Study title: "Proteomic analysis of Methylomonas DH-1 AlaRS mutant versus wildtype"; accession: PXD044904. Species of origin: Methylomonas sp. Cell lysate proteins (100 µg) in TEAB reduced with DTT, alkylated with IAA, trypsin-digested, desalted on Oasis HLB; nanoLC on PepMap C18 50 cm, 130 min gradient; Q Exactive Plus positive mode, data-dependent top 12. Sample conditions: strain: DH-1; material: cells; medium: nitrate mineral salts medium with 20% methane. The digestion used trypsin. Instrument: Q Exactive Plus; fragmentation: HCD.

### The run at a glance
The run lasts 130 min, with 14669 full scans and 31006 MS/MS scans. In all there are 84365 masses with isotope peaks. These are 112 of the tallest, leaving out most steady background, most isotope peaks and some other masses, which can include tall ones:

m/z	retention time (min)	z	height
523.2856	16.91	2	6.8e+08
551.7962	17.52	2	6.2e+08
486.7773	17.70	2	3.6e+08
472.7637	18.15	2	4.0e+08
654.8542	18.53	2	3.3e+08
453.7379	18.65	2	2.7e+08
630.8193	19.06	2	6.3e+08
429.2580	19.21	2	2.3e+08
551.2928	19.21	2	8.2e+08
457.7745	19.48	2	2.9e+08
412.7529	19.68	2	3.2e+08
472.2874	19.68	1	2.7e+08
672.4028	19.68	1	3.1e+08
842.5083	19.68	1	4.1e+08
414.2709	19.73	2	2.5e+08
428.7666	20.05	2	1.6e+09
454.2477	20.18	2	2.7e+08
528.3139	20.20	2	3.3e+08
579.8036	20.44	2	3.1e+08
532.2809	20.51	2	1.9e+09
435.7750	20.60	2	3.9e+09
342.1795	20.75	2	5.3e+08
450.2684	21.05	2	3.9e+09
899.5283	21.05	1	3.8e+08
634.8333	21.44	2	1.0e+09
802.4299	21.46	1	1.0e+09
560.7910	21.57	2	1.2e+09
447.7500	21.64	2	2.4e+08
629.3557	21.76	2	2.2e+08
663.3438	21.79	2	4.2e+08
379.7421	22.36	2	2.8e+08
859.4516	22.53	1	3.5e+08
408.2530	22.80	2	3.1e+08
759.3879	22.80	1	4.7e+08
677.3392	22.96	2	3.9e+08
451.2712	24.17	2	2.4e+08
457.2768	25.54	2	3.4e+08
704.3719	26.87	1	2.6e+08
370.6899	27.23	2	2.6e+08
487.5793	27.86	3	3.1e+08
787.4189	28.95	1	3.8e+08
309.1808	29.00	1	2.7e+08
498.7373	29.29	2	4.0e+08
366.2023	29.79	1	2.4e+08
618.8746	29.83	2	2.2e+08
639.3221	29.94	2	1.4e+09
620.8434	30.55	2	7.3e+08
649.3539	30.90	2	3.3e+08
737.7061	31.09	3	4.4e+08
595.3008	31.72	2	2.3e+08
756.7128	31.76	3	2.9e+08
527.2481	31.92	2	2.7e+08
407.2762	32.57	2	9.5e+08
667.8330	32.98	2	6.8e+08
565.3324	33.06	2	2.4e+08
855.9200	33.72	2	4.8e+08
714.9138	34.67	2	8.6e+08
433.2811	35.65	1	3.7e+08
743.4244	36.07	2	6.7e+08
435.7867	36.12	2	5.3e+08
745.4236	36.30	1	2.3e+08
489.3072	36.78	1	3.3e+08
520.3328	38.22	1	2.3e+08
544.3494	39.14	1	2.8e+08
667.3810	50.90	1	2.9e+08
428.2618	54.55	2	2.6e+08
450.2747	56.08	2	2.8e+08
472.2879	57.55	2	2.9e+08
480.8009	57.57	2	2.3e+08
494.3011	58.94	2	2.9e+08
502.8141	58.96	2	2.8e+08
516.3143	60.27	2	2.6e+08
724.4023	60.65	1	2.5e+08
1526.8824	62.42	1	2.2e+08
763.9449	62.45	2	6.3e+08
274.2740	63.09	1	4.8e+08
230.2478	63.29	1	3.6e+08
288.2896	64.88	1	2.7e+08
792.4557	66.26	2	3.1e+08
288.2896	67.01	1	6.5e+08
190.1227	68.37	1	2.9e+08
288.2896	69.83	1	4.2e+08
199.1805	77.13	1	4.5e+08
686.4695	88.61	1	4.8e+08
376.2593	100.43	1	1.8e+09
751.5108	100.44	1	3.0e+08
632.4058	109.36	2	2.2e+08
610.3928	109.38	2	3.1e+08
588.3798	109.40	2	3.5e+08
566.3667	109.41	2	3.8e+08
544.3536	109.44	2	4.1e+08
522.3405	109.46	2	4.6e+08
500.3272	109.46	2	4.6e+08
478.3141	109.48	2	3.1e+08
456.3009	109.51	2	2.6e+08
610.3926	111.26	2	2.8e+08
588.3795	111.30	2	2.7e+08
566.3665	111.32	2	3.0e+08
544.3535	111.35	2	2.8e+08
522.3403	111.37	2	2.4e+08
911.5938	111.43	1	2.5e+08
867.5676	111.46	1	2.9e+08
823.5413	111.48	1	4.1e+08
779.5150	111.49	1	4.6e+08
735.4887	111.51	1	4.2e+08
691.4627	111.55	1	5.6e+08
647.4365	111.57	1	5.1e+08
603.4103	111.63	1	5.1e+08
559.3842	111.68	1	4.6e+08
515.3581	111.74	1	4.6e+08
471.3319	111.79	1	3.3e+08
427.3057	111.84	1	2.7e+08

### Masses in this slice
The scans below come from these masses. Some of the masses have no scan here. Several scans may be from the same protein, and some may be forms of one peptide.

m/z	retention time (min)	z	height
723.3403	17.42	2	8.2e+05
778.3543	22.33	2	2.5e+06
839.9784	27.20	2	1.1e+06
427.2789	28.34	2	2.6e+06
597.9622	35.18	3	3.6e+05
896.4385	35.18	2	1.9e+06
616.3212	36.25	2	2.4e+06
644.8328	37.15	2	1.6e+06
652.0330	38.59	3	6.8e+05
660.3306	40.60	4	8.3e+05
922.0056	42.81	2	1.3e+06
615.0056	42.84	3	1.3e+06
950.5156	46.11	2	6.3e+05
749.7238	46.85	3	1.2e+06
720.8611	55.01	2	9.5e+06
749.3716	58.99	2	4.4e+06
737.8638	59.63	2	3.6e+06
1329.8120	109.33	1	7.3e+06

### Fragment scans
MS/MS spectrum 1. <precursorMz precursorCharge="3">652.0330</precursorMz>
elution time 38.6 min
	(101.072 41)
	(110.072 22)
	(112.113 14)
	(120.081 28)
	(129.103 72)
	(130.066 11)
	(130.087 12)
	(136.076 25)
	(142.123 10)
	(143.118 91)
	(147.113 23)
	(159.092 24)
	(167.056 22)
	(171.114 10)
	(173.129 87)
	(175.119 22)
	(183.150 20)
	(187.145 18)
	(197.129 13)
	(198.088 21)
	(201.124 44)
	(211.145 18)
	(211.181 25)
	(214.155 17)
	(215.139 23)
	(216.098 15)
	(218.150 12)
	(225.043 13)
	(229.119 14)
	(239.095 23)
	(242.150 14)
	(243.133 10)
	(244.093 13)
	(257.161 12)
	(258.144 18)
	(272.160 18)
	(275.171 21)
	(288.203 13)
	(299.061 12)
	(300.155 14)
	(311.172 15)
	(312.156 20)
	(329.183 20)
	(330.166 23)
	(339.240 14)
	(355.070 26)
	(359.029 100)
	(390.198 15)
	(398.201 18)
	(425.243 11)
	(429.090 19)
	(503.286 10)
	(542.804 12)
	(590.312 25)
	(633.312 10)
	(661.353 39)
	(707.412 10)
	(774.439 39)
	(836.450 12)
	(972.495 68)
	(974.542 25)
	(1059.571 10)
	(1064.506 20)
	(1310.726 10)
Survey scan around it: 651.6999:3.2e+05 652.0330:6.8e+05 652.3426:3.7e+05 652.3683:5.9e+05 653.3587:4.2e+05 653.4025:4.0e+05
Identified fragments: immonium Q = 101.072; y1 = 175.119; a2 = 187.145; b2-H2O = 197.129; b2 = 215.139; b3-H2O = 312.156; b3 = 330.166; b4-H2O = 425.243; y6 = 633.312; y9 = 972.495; y12 = 1310.726
Proposed peptide: LTDLVTPLKPLEAMAQGR with an M+1 precursor
How sure: likely, 80%
Could also be: none of these (unlikely, 20%)
Source protein: Glycosyltransferase WbuB (A1356_20975, A0A291ILL9, Methylomonas koyamae), if the peptide is right

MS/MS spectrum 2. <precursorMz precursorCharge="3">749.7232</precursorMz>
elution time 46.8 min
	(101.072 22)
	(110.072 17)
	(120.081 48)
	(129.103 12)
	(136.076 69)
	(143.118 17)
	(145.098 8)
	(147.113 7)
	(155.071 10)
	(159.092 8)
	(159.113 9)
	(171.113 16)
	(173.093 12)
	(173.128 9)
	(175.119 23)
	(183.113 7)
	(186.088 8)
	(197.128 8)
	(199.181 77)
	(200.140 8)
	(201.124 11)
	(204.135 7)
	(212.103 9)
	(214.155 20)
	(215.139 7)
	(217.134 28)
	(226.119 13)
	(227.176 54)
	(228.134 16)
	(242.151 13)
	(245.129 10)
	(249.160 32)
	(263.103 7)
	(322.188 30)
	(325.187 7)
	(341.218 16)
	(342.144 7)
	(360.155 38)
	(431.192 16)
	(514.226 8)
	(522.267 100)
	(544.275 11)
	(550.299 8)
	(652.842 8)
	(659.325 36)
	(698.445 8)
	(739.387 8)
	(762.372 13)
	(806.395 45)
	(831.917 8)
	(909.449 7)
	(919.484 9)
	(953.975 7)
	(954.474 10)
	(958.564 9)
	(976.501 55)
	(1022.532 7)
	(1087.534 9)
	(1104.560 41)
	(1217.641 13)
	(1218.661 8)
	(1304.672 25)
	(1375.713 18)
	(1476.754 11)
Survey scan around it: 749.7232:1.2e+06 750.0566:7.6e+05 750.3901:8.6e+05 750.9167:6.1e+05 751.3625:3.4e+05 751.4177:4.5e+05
Identified fragments: immonium Q = 101.072; immonium H = 110.072; immonium F = 120.081; immonium Y = 136.076; int. GI-CO = 143.118; int. AT-CO = 145.098; int. GI = 171.113; int. AT = 173.093; int. SI-CO = 173.128; y1 = 175.119; int. SI-H2O = 183.113; int. QG = 186.088; a2 = 199.181; int. LN-CO = 200.140; int. SI = 201.124; int. NP = 212.103; int. IQ-CO = 214.155; int. PF-CO = 217.134; b2 = 227.176; int. LN = 228.134; int. IQ = 242.151; int. PF = 245.129; int. FD = 263.103; int. LNP = 325.187; b3 = 341.218; int. PFD = 360.155; int. PFDA = 431.192; y4 = 522.267; y9-NH3++ = 544.275; y11++ = 652.842; y5 = 659.325; y6 = 806.395; y15++ = 831.917; y7 = 919.484; y17++ = 953.975; y17++ isotope = 954.474; y8 = 976.501; y9-NH3 = 1087.534; y9 = 1104.560; y10 = 1217.641; y11 = 1304.672; y12 = 1375.713; y13 = 1476.754
Proposed peptide: LLNPFDATASIQGIFHPSYR
How sure: confident, 99%
Source protein: Anthranilate phosphoribosyltransferase (EDE11_101206, A0ABY2CT54, Methylomonas methanica)

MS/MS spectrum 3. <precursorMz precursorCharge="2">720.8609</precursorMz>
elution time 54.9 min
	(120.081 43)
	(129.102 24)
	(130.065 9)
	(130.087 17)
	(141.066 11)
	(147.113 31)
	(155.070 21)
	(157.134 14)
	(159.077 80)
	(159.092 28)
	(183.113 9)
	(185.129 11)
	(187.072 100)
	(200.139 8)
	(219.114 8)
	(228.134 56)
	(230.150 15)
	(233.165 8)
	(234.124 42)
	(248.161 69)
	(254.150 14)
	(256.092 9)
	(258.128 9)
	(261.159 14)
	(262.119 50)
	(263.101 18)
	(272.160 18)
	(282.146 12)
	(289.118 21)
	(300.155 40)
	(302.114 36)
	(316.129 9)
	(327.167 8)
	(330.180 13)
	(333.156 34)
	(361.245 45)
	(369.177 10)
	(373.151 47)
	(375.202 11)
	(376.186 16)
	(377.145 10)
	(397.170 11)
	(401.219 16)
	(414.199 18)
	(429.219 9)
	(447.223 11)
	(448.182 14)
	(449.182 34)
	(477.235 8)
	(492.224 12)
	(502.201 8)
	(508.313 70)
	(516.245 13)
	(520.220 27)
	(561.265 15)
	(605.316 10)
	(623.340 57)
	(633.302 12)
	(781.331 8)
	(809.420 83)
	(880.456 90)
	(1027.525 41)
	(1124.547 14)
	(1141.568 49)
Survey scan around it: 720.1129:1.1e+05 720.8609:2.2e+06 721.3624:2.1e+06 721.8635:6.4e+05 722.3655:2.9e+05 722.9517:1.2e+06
Identified fragments: immonium F = 120.081; y1-H2O = 129.102; y1-NH3 = 130.087; y1 = 147.113; int. AI-CO = 157.134; a2 = 159.077; immonium W = 159.092; int. AI = 185.129; b2 = 187.072; int. IN-CO = 200.139; int. FA = 219.114; int. IN = 228.134; y2-H2O = 230.150; int. FL-CO = 233.165; int. NF-CO = 234.124; y2 = 248.161; int. FL = 261.159; int. NF = 262.119; int. DF = 263.101; a3 = 272.160; b3-H2O = 282.146; b3 = 300.155; int. WD = 302.114; int. NFA = 333.156; y3 = 361.245; int. AWD = 373.151; int. INF = 375.202; int. DFL = 376.186; b4-NH3 = 397.170; b4 = 414.199; int. WDF = 449.182; int. DFLT = 477.235; y4 = 508.313; int. FAWD = 520.220; b5 = 561.265; y5 = 623.340; y6 = 809.420; y7 = 880.456; y8 = 1027.525; y9-NH3 = 1124.547; y9 = 1141.568
Proposed peptide: DAINFAWDFLTK
How sure: confident, 99%
Source protein: Alanine--tRNA ligase (alaS, A0AA91DFF9, Methylomonas koyamae)

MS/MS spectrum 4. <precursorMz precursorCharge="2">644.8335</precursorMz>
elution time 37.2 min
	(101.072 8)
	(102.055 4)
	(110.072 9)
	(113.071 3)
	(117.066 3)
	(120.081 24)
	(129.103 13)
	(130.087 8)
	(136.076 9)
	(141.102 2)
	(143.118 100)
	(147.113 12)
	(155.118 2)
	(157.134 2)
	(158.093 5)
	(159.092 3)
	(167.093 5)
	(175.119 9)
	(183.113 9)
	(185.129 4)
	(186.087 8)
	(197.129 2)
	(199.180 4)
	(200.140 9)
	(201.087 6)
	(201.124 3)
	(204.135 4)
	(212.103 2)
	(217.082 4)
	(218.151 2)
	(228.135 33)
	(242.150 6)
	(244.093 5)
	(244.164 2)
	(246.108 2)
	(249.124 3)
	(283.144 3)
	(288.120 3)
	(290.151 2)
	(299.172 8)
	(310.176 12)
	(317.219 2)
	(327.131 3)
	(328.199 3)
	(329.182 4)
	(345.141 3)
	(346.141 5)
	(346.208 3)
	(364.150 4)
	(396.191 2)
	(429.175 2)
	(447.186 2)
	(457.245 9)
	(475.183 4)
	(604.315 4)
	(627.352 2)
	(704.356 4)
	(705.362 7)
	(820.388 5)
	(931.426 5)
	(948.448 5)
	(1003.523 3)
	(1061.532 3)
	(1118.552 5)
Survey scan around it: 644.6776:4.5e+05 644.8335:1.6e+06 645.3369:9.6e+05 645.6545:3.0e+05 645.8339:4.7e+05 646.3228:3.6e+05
Identified fragments: immonium Q = 101.072; immonium F = 120.081; y1-H2O = 129.103; y1-NH3 = 130.087; immonium Y = 136.076; a1 = 143.118; y1 = 147.113; a2 = 200.140; int. DT = 217.082; b2 = 228.135; int. IQ = 242.150; int. QD = 244.093; int. TF = 249.124; int. GIQ = 299.172; y2 = 310.176; int. QDT-H2O = 327.131; int. QDT = 345.141; int. DTF-H2O = 346.141; int. DTF = 364.150; int. TFF = 396.191; y3 = 457.245; y4 = 604.315; y5 = 705.362; y6 = 820.388; y7-NH3 = 931.426; y7 = 948.448; y8 = 1061.532; y9 = 1118.552
Proposed peptide: (cam)-LGIQDTFFYK
How sure: probable, 85%
Could also be: none of these (unlikely, 15%)
Source protein: Alanine--tRNA ligase (alaS, A0AA91DFF9, Methylomonas koyamae)

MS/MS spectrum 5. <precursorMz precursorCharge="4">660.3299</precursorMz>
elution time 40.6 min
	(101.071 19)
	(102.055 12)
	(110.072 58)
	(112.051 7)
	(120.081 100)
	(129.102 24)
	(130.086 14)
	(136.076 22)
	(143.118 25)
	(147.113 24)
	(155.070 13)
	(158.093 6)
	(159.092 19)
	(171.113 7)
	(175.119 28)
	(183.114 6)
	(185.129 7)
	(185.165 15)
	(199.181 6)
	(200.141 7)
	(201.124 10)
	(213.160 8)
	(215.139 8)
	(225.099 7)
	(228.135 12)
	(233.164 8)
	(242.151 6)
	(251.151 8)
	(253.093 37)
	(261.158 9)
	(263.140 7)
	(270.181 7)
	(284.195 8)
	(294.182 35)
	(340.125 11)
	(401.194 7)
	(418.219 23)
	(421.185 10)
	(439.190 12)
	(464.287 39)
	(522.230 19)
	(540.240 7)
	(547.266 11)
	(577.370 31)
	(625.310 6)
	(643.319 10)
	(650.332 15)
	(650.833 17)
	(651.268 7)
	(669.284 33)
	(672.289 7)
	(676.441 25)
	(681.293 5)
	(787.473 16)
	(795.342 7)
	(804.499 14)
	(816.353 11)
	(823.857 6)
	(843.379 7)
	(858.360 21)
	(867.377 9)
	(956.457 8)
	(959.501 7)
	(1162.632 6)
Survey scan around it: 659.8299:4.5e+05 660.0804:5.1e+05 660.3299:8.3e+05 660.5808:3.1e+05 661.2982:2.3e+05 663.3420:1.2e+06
Identified fragments: immonium Q = 101.071; immonium E = 102.055; immonium H = 110.072; immonium F = 120.081; y1-H2O = 129.102; y1-NH3 = 130.086; immonium Y = 136.076; int. IG-CO = 143.118; y1 = 147.113; int. IG = 171.113; int. VT-H2O = 183.114; int. VI-CO = 185.165; int. VQ-CO = 200.141; int. VT = 201.124; int. VI = 213.160; a2 = 225.099; int. VQ = 228.135; int. LF-CO = 233.164; int. HL = 251.151; b2 = 253.093; int. LF = 261.158; int. VIG = 270.181; int. IGL = 284.195; y2 = 294.182; b3 = 340.125; b4-H2O = 421.185; b4 = 439.190; y4 = 464.287; b5-H2O = 522.230; b5 = 540.240; y5 = 577.370; b6-H2O = 651.268; b6 = 669.284; b12-H2O++ = 672.289; y6 = 676.441; b12++ = 681.293; y7-NH3 = 787.473; b14++ = 795.342; y7 = 804.499; b7 = 816.353; b15++ = 823.857; b16++ = 867.377
Proposed peptide: HDSVTEFTGYSHLDGSVQVIGLFK with an M+2 precursor
How sure: confident, 99%
Source protein: Alanine--tRNA ligase (alaS, A0AA91DFF9, Methylomonas koyamae)

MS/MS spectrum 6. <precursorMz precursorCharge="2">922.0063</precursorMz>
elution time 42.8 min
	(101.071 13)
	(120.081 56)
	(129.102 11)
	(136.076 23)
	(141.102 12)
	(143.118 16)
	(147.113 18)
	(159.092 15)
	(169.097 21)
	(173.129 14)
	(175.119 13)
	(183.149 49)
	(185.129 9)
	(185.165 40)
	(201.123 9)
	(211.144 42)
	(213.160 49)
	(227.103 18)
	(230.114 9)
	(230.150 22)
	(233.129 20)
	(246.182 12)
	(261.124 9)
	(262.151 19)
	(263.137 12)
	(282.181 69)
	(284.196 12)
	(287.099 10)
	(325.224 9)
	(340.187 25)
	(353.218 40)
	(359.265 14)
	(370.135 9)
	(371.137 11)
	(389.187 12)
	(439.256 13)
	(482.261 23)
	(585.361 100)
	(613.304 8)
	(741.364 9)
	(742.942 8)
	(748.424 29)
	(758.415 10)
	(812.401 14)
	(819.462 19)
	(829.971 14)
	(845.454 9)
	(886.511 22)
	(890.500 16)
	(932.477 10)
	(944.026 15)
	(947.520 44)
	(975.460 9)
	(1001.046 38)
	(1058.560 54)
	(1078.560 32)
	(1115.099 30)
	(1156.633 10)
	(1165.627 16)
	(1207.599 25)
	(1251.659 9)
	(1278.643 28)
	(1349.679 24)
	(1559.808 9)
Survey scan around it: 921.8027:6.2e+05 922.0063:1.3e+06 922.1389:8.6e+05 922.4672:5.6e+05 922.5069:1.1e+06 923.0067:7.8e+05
Identified fragments: y1-H2O = 129.102; immonium Y = 136.076; y1 = 147.113; a2 = 185.165; b2 = 213.160; y2 = 246.182; int. APL = 282.181; b3 = 284.196; int. PEL = 340.187; int. APLA = 353.218; y3 = 359.265; int. PELV = 439.256; int. PLAAE = 482.261; y5 = 585.361; int. PLAAEM = 613.304; y6 = 748.424; y7 = 819.462; y8 = 890.500; y9 = 947.520; y10 = 1078.560; y11 = 1207.599; y12 = 1278.643; y13 = 1349.679; y15 = 1559.808
Proposed peptide: LVAPLAAEMGAAYPELVK
How sure: confident, 99%
Source protein: Alanine--tRNA ligase (alaS, A0AA91DFF9, Methylomonas koyamae)

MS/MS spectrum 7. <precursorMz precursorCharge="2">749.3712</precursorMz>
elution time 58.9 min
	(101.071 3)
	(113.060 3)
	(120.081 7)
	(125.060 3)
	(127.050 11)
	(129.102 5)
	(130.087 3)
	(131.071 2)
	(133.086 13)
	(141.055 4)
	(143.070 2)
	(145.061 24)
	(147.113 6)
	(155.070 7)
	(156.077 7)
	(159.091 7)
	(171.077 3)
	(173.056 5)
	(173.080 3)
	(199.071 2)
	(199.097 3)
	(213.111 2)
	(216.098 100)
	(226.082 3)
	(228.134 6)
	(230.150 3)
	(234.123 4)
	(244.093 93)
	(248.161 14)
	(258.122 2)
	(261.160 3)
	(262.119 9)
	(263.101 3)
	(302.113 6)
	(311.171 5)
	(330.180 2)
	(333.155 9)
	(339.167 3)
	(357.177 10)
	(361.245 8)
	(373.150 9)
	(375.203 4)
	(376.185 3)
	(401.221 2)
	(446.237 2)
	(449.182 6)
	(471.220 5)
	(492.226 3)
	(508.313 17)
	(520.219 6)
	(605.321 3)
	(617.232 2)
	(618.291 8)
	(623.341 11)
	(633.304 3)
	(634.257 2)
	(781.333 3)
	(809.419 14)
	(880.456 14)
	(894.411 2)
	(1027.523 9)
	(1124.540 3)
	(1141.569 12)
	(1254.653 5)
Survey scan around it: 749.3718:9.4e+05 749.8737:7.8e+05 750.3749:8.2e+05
Relative to scan 3, the neutral mass is about 57.02 Da heavier. The peaks in common include that scan's y2, y3, y4, y5, y6, y7, y8 and y9. Moved by the same mass: scan 3's b2 to 244.093, b3 to 357.177, b4 to 471.220, b5 to 618.291.
Identified fragments: immonium F = 120.081; y1-H2O = 129.102; y1-NH3 = 130.087; a1 = 145.061; y1 = 147.113; immonium W = 159.091; b1 = 173.056; a2 = 216.098; b2-H2O = 226.082; int. IN = 228.134; y2-H2O = 230.150; int. NF-CO = 234.123; b2 = 244.093; y2 = 248.161; int. AW = 258.122; int. FL = 261.160; int. NF = 262.119; int. DF = 263.101; int. WD = 302.113; int. NFA = 333.155; b3-H2O = 339.167; b3 = 357.177; y3 = 361.245; int. AWD = 373.150; int. INF = 375.203; int. DFL = 376.185; int. AINF = 446.237; int. WDF = 449.182; b4 = 471.220; y4 = 508.313; int. FAWD = 520.219; b5 = 618.291; y5 = 623.341; y6 = 809.419; y7 = 880.456; y8 = 1027.523; y9-NH3 = 1124.540; y9 = 1141.569; y10 = 1254.653
Proposed peptide: (cam)-DAINFAWDFLTK
How sure: probable, 85%
Could also be: none of these (unlikely, 15%)
Source protein: Alanine--tRNA ligase (alaS, A0AA91DFF9, Methylomonas koyamae)

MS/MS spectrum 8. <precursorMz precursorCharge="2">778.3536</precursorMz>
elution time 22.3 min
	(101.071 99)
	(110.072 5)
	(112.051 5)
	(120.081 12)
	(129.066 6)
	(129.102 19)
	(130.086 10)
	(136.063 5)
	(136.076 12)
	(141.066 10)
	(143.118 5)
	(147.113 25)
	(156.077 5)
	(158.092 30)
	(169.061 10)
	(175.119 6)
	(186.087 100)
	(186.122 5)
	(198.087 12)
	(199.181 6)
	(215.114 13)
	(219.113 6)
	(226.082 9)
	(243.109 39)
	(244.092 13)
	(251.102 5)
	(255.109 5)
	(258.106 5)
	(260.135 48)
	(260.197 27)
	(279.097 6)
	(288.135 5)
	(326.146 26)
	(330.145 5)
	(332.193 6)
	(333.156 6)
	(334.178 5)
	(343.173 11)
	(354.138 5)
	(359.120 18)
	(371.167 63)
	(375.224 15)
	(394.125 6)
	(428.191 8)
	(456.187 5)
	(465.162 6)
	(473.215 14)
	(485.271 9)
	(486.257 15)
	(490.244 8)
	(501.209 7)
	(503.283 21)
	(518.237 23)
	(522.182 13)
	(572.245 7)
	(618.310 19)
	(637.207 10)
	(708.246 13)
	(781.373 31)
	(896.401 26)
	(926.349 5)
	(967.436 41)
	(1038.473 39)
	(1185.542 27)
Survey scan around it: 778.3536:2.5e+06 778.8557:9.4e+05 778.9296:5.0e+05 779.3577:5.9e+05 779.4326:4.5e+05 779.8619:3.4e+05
Identified fragments: a1 = 101.071; immonium F = 120.081; b1 = 129.066; y1-H2O = 129.102; y1-NH3 = 130.086; immonium Y = 136.076; y1 = 147.113; a2 = 158.092; b2 = 186.087; a3 = 215.114; int. FA = 219.113; b3 = 243.109; int. DQ = 244.092; int. DY-CO = 251.102; int. AAD = 258.106; y2 = 260.197; int. DY = 279.097; int. GQF = 333.156; a4 = 343.173; b4-NH3 = 354.138; int. DQD = 359.120; b4 = 371.167; y3 = 375.224; int. DYD = 394.125; int. ADYD = 465.162; y4-H2O = 485.271; y4-NH3 = 486.257; a5 = 490.244; b5-NH3 = 501.209; y4 = 503.283; b5 = 518.237; int. DYDQ = 522.182; b6-NH3 = 572.245; y5 = 618.310; y6 = 781.373; y7 = 896.401; y8 = 967.436; y9 = 1038.473; y10 = 1185.542
Proposed peptide: (cam)-AGGQFAADYDQDIK
How sure: probable, 85%
Could also be: none of these (unlikely, 15%)
Source protein: Alanine--tRNA ligase (alaS, A0AA91DFF9, Methylomonas koyamae)

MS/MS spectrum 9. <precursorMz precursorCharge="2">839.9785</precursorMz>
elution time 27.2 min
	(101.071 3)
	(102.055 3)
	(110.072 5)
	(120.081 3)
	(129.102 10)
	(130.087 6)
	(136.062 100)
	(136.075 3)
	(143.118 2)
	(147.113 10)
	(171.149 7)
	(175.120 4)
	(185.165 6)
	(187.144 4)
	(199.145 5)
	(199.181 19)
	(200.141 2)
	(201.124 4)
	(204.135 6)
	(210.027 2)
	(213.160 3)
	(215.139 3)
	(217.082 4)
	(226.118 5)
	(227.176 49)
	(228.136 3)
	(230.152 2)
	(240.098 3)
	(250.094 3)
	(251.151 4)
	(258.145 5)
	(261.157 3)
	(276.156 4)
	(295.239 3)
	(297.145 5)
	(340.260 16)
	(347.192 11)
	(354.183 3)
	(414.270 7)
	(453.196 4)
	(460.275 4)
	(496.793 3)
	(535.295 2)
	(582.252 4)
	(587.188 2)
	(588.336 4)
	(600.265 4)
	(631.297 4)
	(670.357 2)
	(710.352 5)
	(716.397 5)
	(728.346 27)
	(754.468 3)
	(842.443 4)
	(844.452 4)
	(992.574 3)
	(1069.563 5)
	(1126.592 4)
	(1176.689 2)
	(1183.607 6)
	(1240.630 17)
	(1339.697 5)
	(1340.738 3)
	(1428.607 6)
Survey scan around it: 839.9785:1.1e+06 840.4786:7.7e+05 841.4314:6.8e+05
Identified fragments: immonium Q = 101.071; immonium E = 102.055; y1-H2O = 129.102; y1-NH3 = 130.087; y1 = 147.113; a2 = 199.181; b2 = 227.176; y2-H2O = 258.145; y2 = 276.156; b3 = 340.260; y3 = 347.192; y4 = 460.275; y5 = 588.336; y13++ = 670.357; y6 = 716.397; y7 = 844.452; y9 = 1069.563; y10 = 1126.592; y11 = 1183.607; y12 = 1240.630; y13 = 1339.697
Proposed peptide: LLLVGGGPQQQQIAEK
How sure: confident, 99%
Source protein: Glycosyltransferase WbuB (A1356_20975, A0A291ILL9, Methylomonas koyamae)

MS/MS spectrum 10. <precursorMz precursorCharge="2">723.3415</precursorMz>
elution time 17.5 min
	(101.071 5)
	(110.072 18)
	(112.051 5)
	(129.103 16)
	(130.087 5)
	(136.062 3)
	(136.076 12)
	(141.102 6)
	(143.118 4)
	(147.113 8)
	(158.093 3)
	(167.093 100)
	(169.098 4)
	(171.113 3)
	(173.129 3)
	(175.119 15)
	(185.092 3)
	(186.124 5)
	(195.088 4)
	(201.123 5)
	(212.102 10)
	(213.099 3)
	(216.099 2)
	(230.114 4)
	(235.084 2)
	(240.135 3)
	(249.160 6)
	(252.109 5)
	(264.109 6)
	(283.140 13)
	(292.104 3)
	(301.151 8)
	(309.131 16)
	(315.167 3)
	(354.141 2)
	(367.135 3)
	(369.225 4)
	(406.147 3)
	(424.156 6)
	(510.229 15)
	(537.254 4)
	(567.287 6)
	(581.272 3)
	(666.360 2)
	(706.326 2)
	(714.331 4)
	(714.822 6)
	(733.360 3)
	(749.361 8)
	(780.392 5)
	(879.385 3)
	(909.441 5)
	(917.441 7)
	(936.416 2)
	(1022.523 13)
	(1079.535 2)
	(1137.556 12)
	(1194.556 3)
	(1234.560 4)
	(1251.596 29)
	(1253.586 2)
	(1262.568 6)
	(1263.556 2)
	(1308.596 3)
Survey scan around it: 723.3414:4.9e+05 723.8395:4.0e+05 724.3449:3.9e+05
Identified fragments: immonium H = 110.072; immonium Y = 136.076; y1-NH3 = 158.093; a1 = 167.093; y1 = 175.119; b1 = 195.088; b2-NH3 = 292.104; b2 = 309.131; b3-H2O = 406.147; b3 = 424.156; y5 = 567.287; y6 = 666.360; parent-H2O++ = 714.331; parent-NH3++ = 714.822; y7 = 780.392; b7 = 879.385; y8 = 909.441; b8 = 936.416; y9 = 1022.523; y10 = 1137.556; y11-NH3 = 1234.560; y11 = 1251.596
Proposed peptide: (cam)-HNDLENVGYTAR
How sure: possible, 45%
Could also be: H(cam)NDLENVGYTAR (possible, 45%)
Source protein: Alanine--tRNA ligase (alaS, A0AA91DFF9, Methylomonas koyamae)

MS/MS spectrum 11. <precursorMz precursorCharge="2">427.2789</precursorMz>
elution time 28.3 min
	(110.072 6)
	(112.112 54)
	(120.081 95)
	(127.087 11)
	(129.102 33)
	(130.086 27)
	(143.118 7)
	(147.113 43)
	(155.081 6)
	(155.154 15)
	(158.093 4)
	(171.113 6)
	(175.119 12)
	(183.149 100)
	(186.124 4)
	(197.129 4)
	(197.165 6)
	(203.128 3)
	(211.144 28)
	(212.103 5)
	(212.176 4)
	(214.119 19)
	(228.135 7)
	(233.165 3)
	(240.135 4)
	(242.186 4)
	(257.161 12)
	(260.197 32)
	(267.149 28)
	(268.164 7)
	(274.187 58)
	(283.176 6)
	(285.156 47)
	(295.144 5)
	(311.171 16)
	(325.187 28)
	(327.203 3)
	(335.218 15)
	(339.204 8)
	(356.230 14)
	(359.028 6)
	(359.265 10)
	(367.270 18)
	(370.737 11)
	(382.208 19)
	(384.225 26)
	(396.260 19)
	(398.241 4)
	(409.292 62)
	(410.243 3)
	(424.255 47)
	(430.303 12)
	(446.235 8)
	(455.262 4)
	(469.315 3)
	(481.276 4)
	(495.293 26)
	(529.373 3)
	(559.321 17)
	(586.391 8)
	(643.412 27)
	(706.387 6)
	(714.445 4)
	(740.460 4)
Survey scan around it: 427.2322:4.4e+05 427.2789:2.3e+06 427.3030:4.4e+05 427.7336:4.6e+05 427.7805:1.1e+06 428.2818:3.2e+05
Identified fragments: y1-H2O = 129.102; y1-NH3 = 130.086; y1 = 147.113; y2-H2O = 242.186; y2 = 260.197; b3 = 268.164; b4 = 325.187; y3 = 359.265; b6 = 495.293; y5 = 529.373; y6 = 586.391
Proposed peptide: APVGAVVLK
How sure: likely, 65%
Could also be: none of these (unlikely, 35%)
Source protein: Histidine kinase (A1355_08880, A0A177NG54, Methylomonas koyamae), if the peptide is right

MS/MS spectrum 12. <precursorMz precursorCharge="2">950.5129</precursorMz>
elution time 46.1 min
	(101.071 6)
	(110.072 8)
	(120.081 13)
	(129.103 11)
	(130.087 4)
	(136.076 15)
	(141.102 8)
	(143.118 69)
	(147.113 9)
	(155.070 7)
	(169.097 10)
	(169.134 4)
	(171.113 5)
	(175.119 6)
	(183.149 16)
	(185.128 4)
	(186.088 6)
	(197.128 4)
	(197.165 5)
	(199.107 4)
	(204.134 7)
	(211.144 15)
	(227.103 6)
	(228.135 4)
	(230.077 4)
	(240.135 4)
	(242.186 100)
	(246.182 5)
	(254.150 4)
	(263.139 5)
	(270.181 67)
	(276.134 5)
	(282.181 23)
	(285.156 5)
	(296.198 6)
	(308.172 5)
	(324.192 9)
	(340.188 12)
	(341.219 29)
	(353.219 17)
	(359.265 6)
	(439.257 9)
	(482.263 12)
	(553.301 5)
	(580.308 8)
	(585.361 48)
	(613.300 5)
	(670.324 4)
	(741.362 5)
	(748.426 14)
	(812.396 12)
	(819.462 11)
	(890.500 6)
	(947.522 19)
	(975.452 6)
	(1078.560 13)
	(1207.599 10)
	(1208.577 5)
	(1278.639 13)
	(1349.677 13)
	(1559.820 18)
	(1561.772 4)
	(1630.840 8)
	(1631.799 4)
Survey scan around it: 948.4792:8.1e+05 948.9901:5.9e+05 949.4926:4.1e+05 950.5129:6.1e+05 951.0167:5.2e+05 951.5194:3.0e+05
Compared with scan 6, this peptide measures about 57.01 Da heavier. Shared peaks include that scan's y7, y8, y9, y10, y11, y12, y13 and y15. Shifted by that mass: that scan's b2 to 270.181, b3 to 341.219.
Identified fragments: y1-H2O = 129.103; y1-NH3 = 130.087; immonium Y = 136.076; int. AP-CO = 141.102; a1 = 143.118; y1 = 147.113; int. AP = 169.097; b1 = 171.113; int. PL-CO = 183.149; int. LA = 185.128; int. PE-CO = 199.107; int. PL = 211.144; int. PE = 227.103; a2 = 242.186; y2 = 246.182; b2 = 270.181; int. APL = 282.181; int. PEL = 340.188; b3 = 341.219; int. APLA = 353.219; y3 = 359.265; int. PELV = 439.257; int. PLAAE = 482.263; y5 = 585.361; int. PLAAEM = 613.300; y6 = 748.426; y7 = 819.462; y8 = 890.500; y9 = 947.522; y10 = 1078.560; y11 = 1207.599; y12 = 1278.639; y13 = 1349.677; y15 = 1559.820; y16 = 1630.840
Proposed peptide: (cam)-LVAPLAAEMGAAYPELVK
How sure: probable, 85%
Could also be: none of these (unlikely, 15%)
Source protein: Alanine--tRNA ligase (alaS, A0AA91DFF9, Methylomonas koyamae)

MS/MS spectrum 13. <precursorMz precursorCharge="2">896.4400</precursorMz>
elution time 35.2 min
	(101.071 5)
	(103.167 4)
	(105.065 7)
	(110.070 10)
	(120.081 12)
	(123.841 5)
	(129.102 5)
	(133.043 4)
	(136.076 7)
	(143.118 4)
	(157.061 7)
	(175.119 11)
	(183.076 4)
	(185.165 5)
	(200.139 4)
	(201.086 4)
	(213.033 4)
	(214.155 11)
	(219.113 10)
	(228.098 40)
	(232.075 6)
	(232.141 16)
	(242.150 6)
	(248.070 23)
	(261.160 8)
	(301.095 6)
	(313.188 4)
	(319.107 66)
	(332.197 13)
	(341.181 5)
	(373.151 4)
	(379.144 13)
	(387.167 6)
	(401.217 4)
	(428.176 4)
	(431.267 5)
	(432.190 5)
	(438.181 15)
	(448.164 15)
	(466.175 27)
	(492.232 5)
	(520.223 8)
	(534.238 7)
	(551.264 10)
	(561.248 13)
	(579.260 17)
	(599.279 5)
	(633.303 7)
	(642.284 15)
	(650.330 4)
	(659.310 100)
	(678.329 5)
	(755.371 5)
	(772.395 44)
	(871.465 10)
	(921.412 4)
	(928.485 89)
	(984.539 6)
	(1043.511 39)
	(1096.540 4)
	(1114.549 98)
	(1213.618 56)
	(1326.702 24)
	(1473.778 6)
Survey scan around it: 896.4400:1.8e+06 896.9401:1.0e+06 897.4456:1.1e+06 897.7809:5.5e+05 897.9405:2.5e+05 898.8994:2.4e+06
Identified fragments: immonium F = 120.081; immonium C(cam) = 133.043; y1 = 175.119; int. AF = 219.113; int. C(cam)A = 232.075; y2 = 232.141; b2 = 248.070; int. FL = 261.160; b3-H2O = 301.095; b3 = 319.107; int. AFL = 332.197; int. C(cam)AF = 379.144; int. PSNE = 428.176; int. AFLV = 431.267; a4 = 438.181; b4-H2O = 448.164; b4 = 466.175; a5 = 551.264; b5-H2O = 561.248; b5 = 579.260; y6-NH3 = 642.284; a6 = 650.330; y6 = 659.310; b6 = 678.329; y7-NH3 = 755.371; y7 = 772.395; y8 = 871.465; b9 = 921.412; y9 = 928.485; y10 = 1043.511; y11-H2O = 1096.540; y11 = 1114.549; y12 = 1213.618; y13 = 1326.702; y14 = 1473.778
Proposed peptide: SC(cam)AFLVADGVLPSNEGR
How sure: confident, 99%
Source protein: Alanine--tRNA ligase (alaS, A0AA91DFF9, Methylomonas koyamae)

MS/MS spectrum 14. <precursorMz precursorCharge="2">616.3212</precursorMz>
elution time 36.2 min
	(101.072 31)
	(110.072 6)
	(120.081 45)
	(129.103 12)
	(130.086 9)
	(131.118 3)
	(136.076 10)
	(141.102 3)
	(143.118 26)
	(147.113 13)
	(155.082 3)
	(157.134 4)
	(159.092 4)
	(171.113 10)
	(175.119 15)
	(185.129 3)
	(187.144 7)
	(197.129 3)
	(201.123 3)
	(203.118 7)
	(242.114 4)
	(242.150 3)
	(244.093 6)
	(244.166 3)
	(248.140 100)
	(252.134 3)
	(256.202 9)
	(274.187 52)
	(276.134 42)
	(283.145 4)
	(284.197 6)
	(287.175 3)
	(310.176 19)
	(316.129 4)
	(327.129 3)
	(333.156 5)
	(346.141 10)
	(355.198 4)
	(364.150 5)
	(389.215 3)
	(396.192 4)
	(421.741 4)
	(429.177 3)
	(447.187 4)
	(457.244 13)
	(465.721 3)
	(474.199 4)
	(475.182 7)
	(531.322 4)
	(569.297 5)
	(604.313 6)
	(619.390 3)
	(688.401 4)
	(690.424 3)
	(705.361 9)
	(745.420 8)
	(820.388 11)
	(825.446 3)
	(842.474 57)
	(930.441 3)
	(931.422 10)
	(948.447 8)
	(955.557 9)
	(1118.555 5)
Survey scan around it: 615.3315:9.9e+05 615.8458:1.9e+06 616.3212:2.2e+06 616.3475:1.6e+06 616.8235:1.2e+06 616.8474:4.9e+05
Compared with scan 4, this peptide measures about 57.02 Da lighter. The peaks in common include scan 4's y1, y2, y3, y4, y5, y6, y7 and y9. Shifted by that mass: scan 4's b2 to 171.113.
Identified fragments: immonium Q = 101.072; immonium F = 120.081; y1-H2O = 129.103; y1-NH3 = 130.086; immonium Y = 136.076; a2 = 143.118; y1 = 147.113; b2 = 171.113; a3 = 256.202; b3 = 284.197; y2 = 310.176; int. DTF-H2O = 346.141; int. DTF = 364.150; int. TFF = 396.192; y3 = 457.244; y7-H2O++ = 465.721; y4 = 604.313; y5 = 705.361; y6 = 820.388; y7-H2O = 930.441; y7-NH3 = 931.422; y7 = 948.447; y9 = 1118.555
Proposed peptide: LGIQDTFFYK
How sure: confident, 99%
Source protein: Alanine--tRNA ligase (alaS, A0AA91DFF9, Methylomonas koyamae)

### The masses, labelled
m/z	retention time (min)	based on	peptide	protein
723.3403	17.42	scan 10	(cam)-HNDLENVGYTAR (site uncertain)	alaS
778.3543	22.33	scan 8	(cam)-AGGQFAADYDQDIK	alaS
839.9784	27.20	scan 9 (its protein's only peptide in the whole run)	LLLVGGGPQQQQIAEK	Glycosyltransferase WbuB (A0A291ILL9) (rests on one peptide)
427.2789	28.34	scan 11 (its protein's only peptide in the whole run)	APVGAVVLK (uncertain)	Histidine kinase (A0A177NG54), if the peptide is right (rests on one peptide)
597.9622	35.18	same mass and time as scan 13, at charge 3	SC(cam)AFLVADGVLPSNEGR	alaS
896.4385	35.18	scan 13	SC(cam)AFLVADGVLPSNEGR	alaS
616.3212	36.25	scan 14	LGIQDTFFYK	alaS
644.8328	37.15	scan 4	(cam)-LGIQDTFFYK	alaS
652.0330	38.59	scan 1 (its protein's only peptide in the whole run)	LTDLVTPLKPLEAMAQGR with an M+1 precursor (uncertain)	Glycosyltransferase WbuB (A0A291ILL9), if the peptide is right (rests on one peptide)
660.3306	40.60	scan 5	HDSVTEFTGYSHLDGSVQVIGLFK with an M+2 precursor	alaS
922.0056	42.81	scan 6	LVAPLAAEMGAAYPELVK	alaS
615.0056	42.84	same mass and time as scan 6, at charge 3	LVAPLAAEMGAAYPELVK	alaS
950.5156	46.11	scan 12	(cam)-LVAPLAAEMGAAYPELVK	alaS
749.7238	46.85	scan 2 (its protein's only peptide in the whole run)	LLNPFDATASIQGIFHPSYR	Anthranilate phosphoribosyltransferase (A0ABY2CT54) (rests on one peptide)
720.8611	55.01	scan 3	DAINFAWDFLTK	alaS
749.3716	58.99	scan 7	(cam)-DAINFAWDFLTK	alaS
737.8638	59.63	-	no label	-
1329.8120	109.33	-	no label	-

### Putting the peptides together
- Scans 3, 4, 5, 6, 7, 8, 10, 12, 13 and 14: 7 peptides of Alanine--tRNA ligase (alaS, A0AA91DFF9, Methylomonas koyamae). These scans cover residues 73-84, 104-115, 279-295, 313-340 and 427-464 of its 866 residues.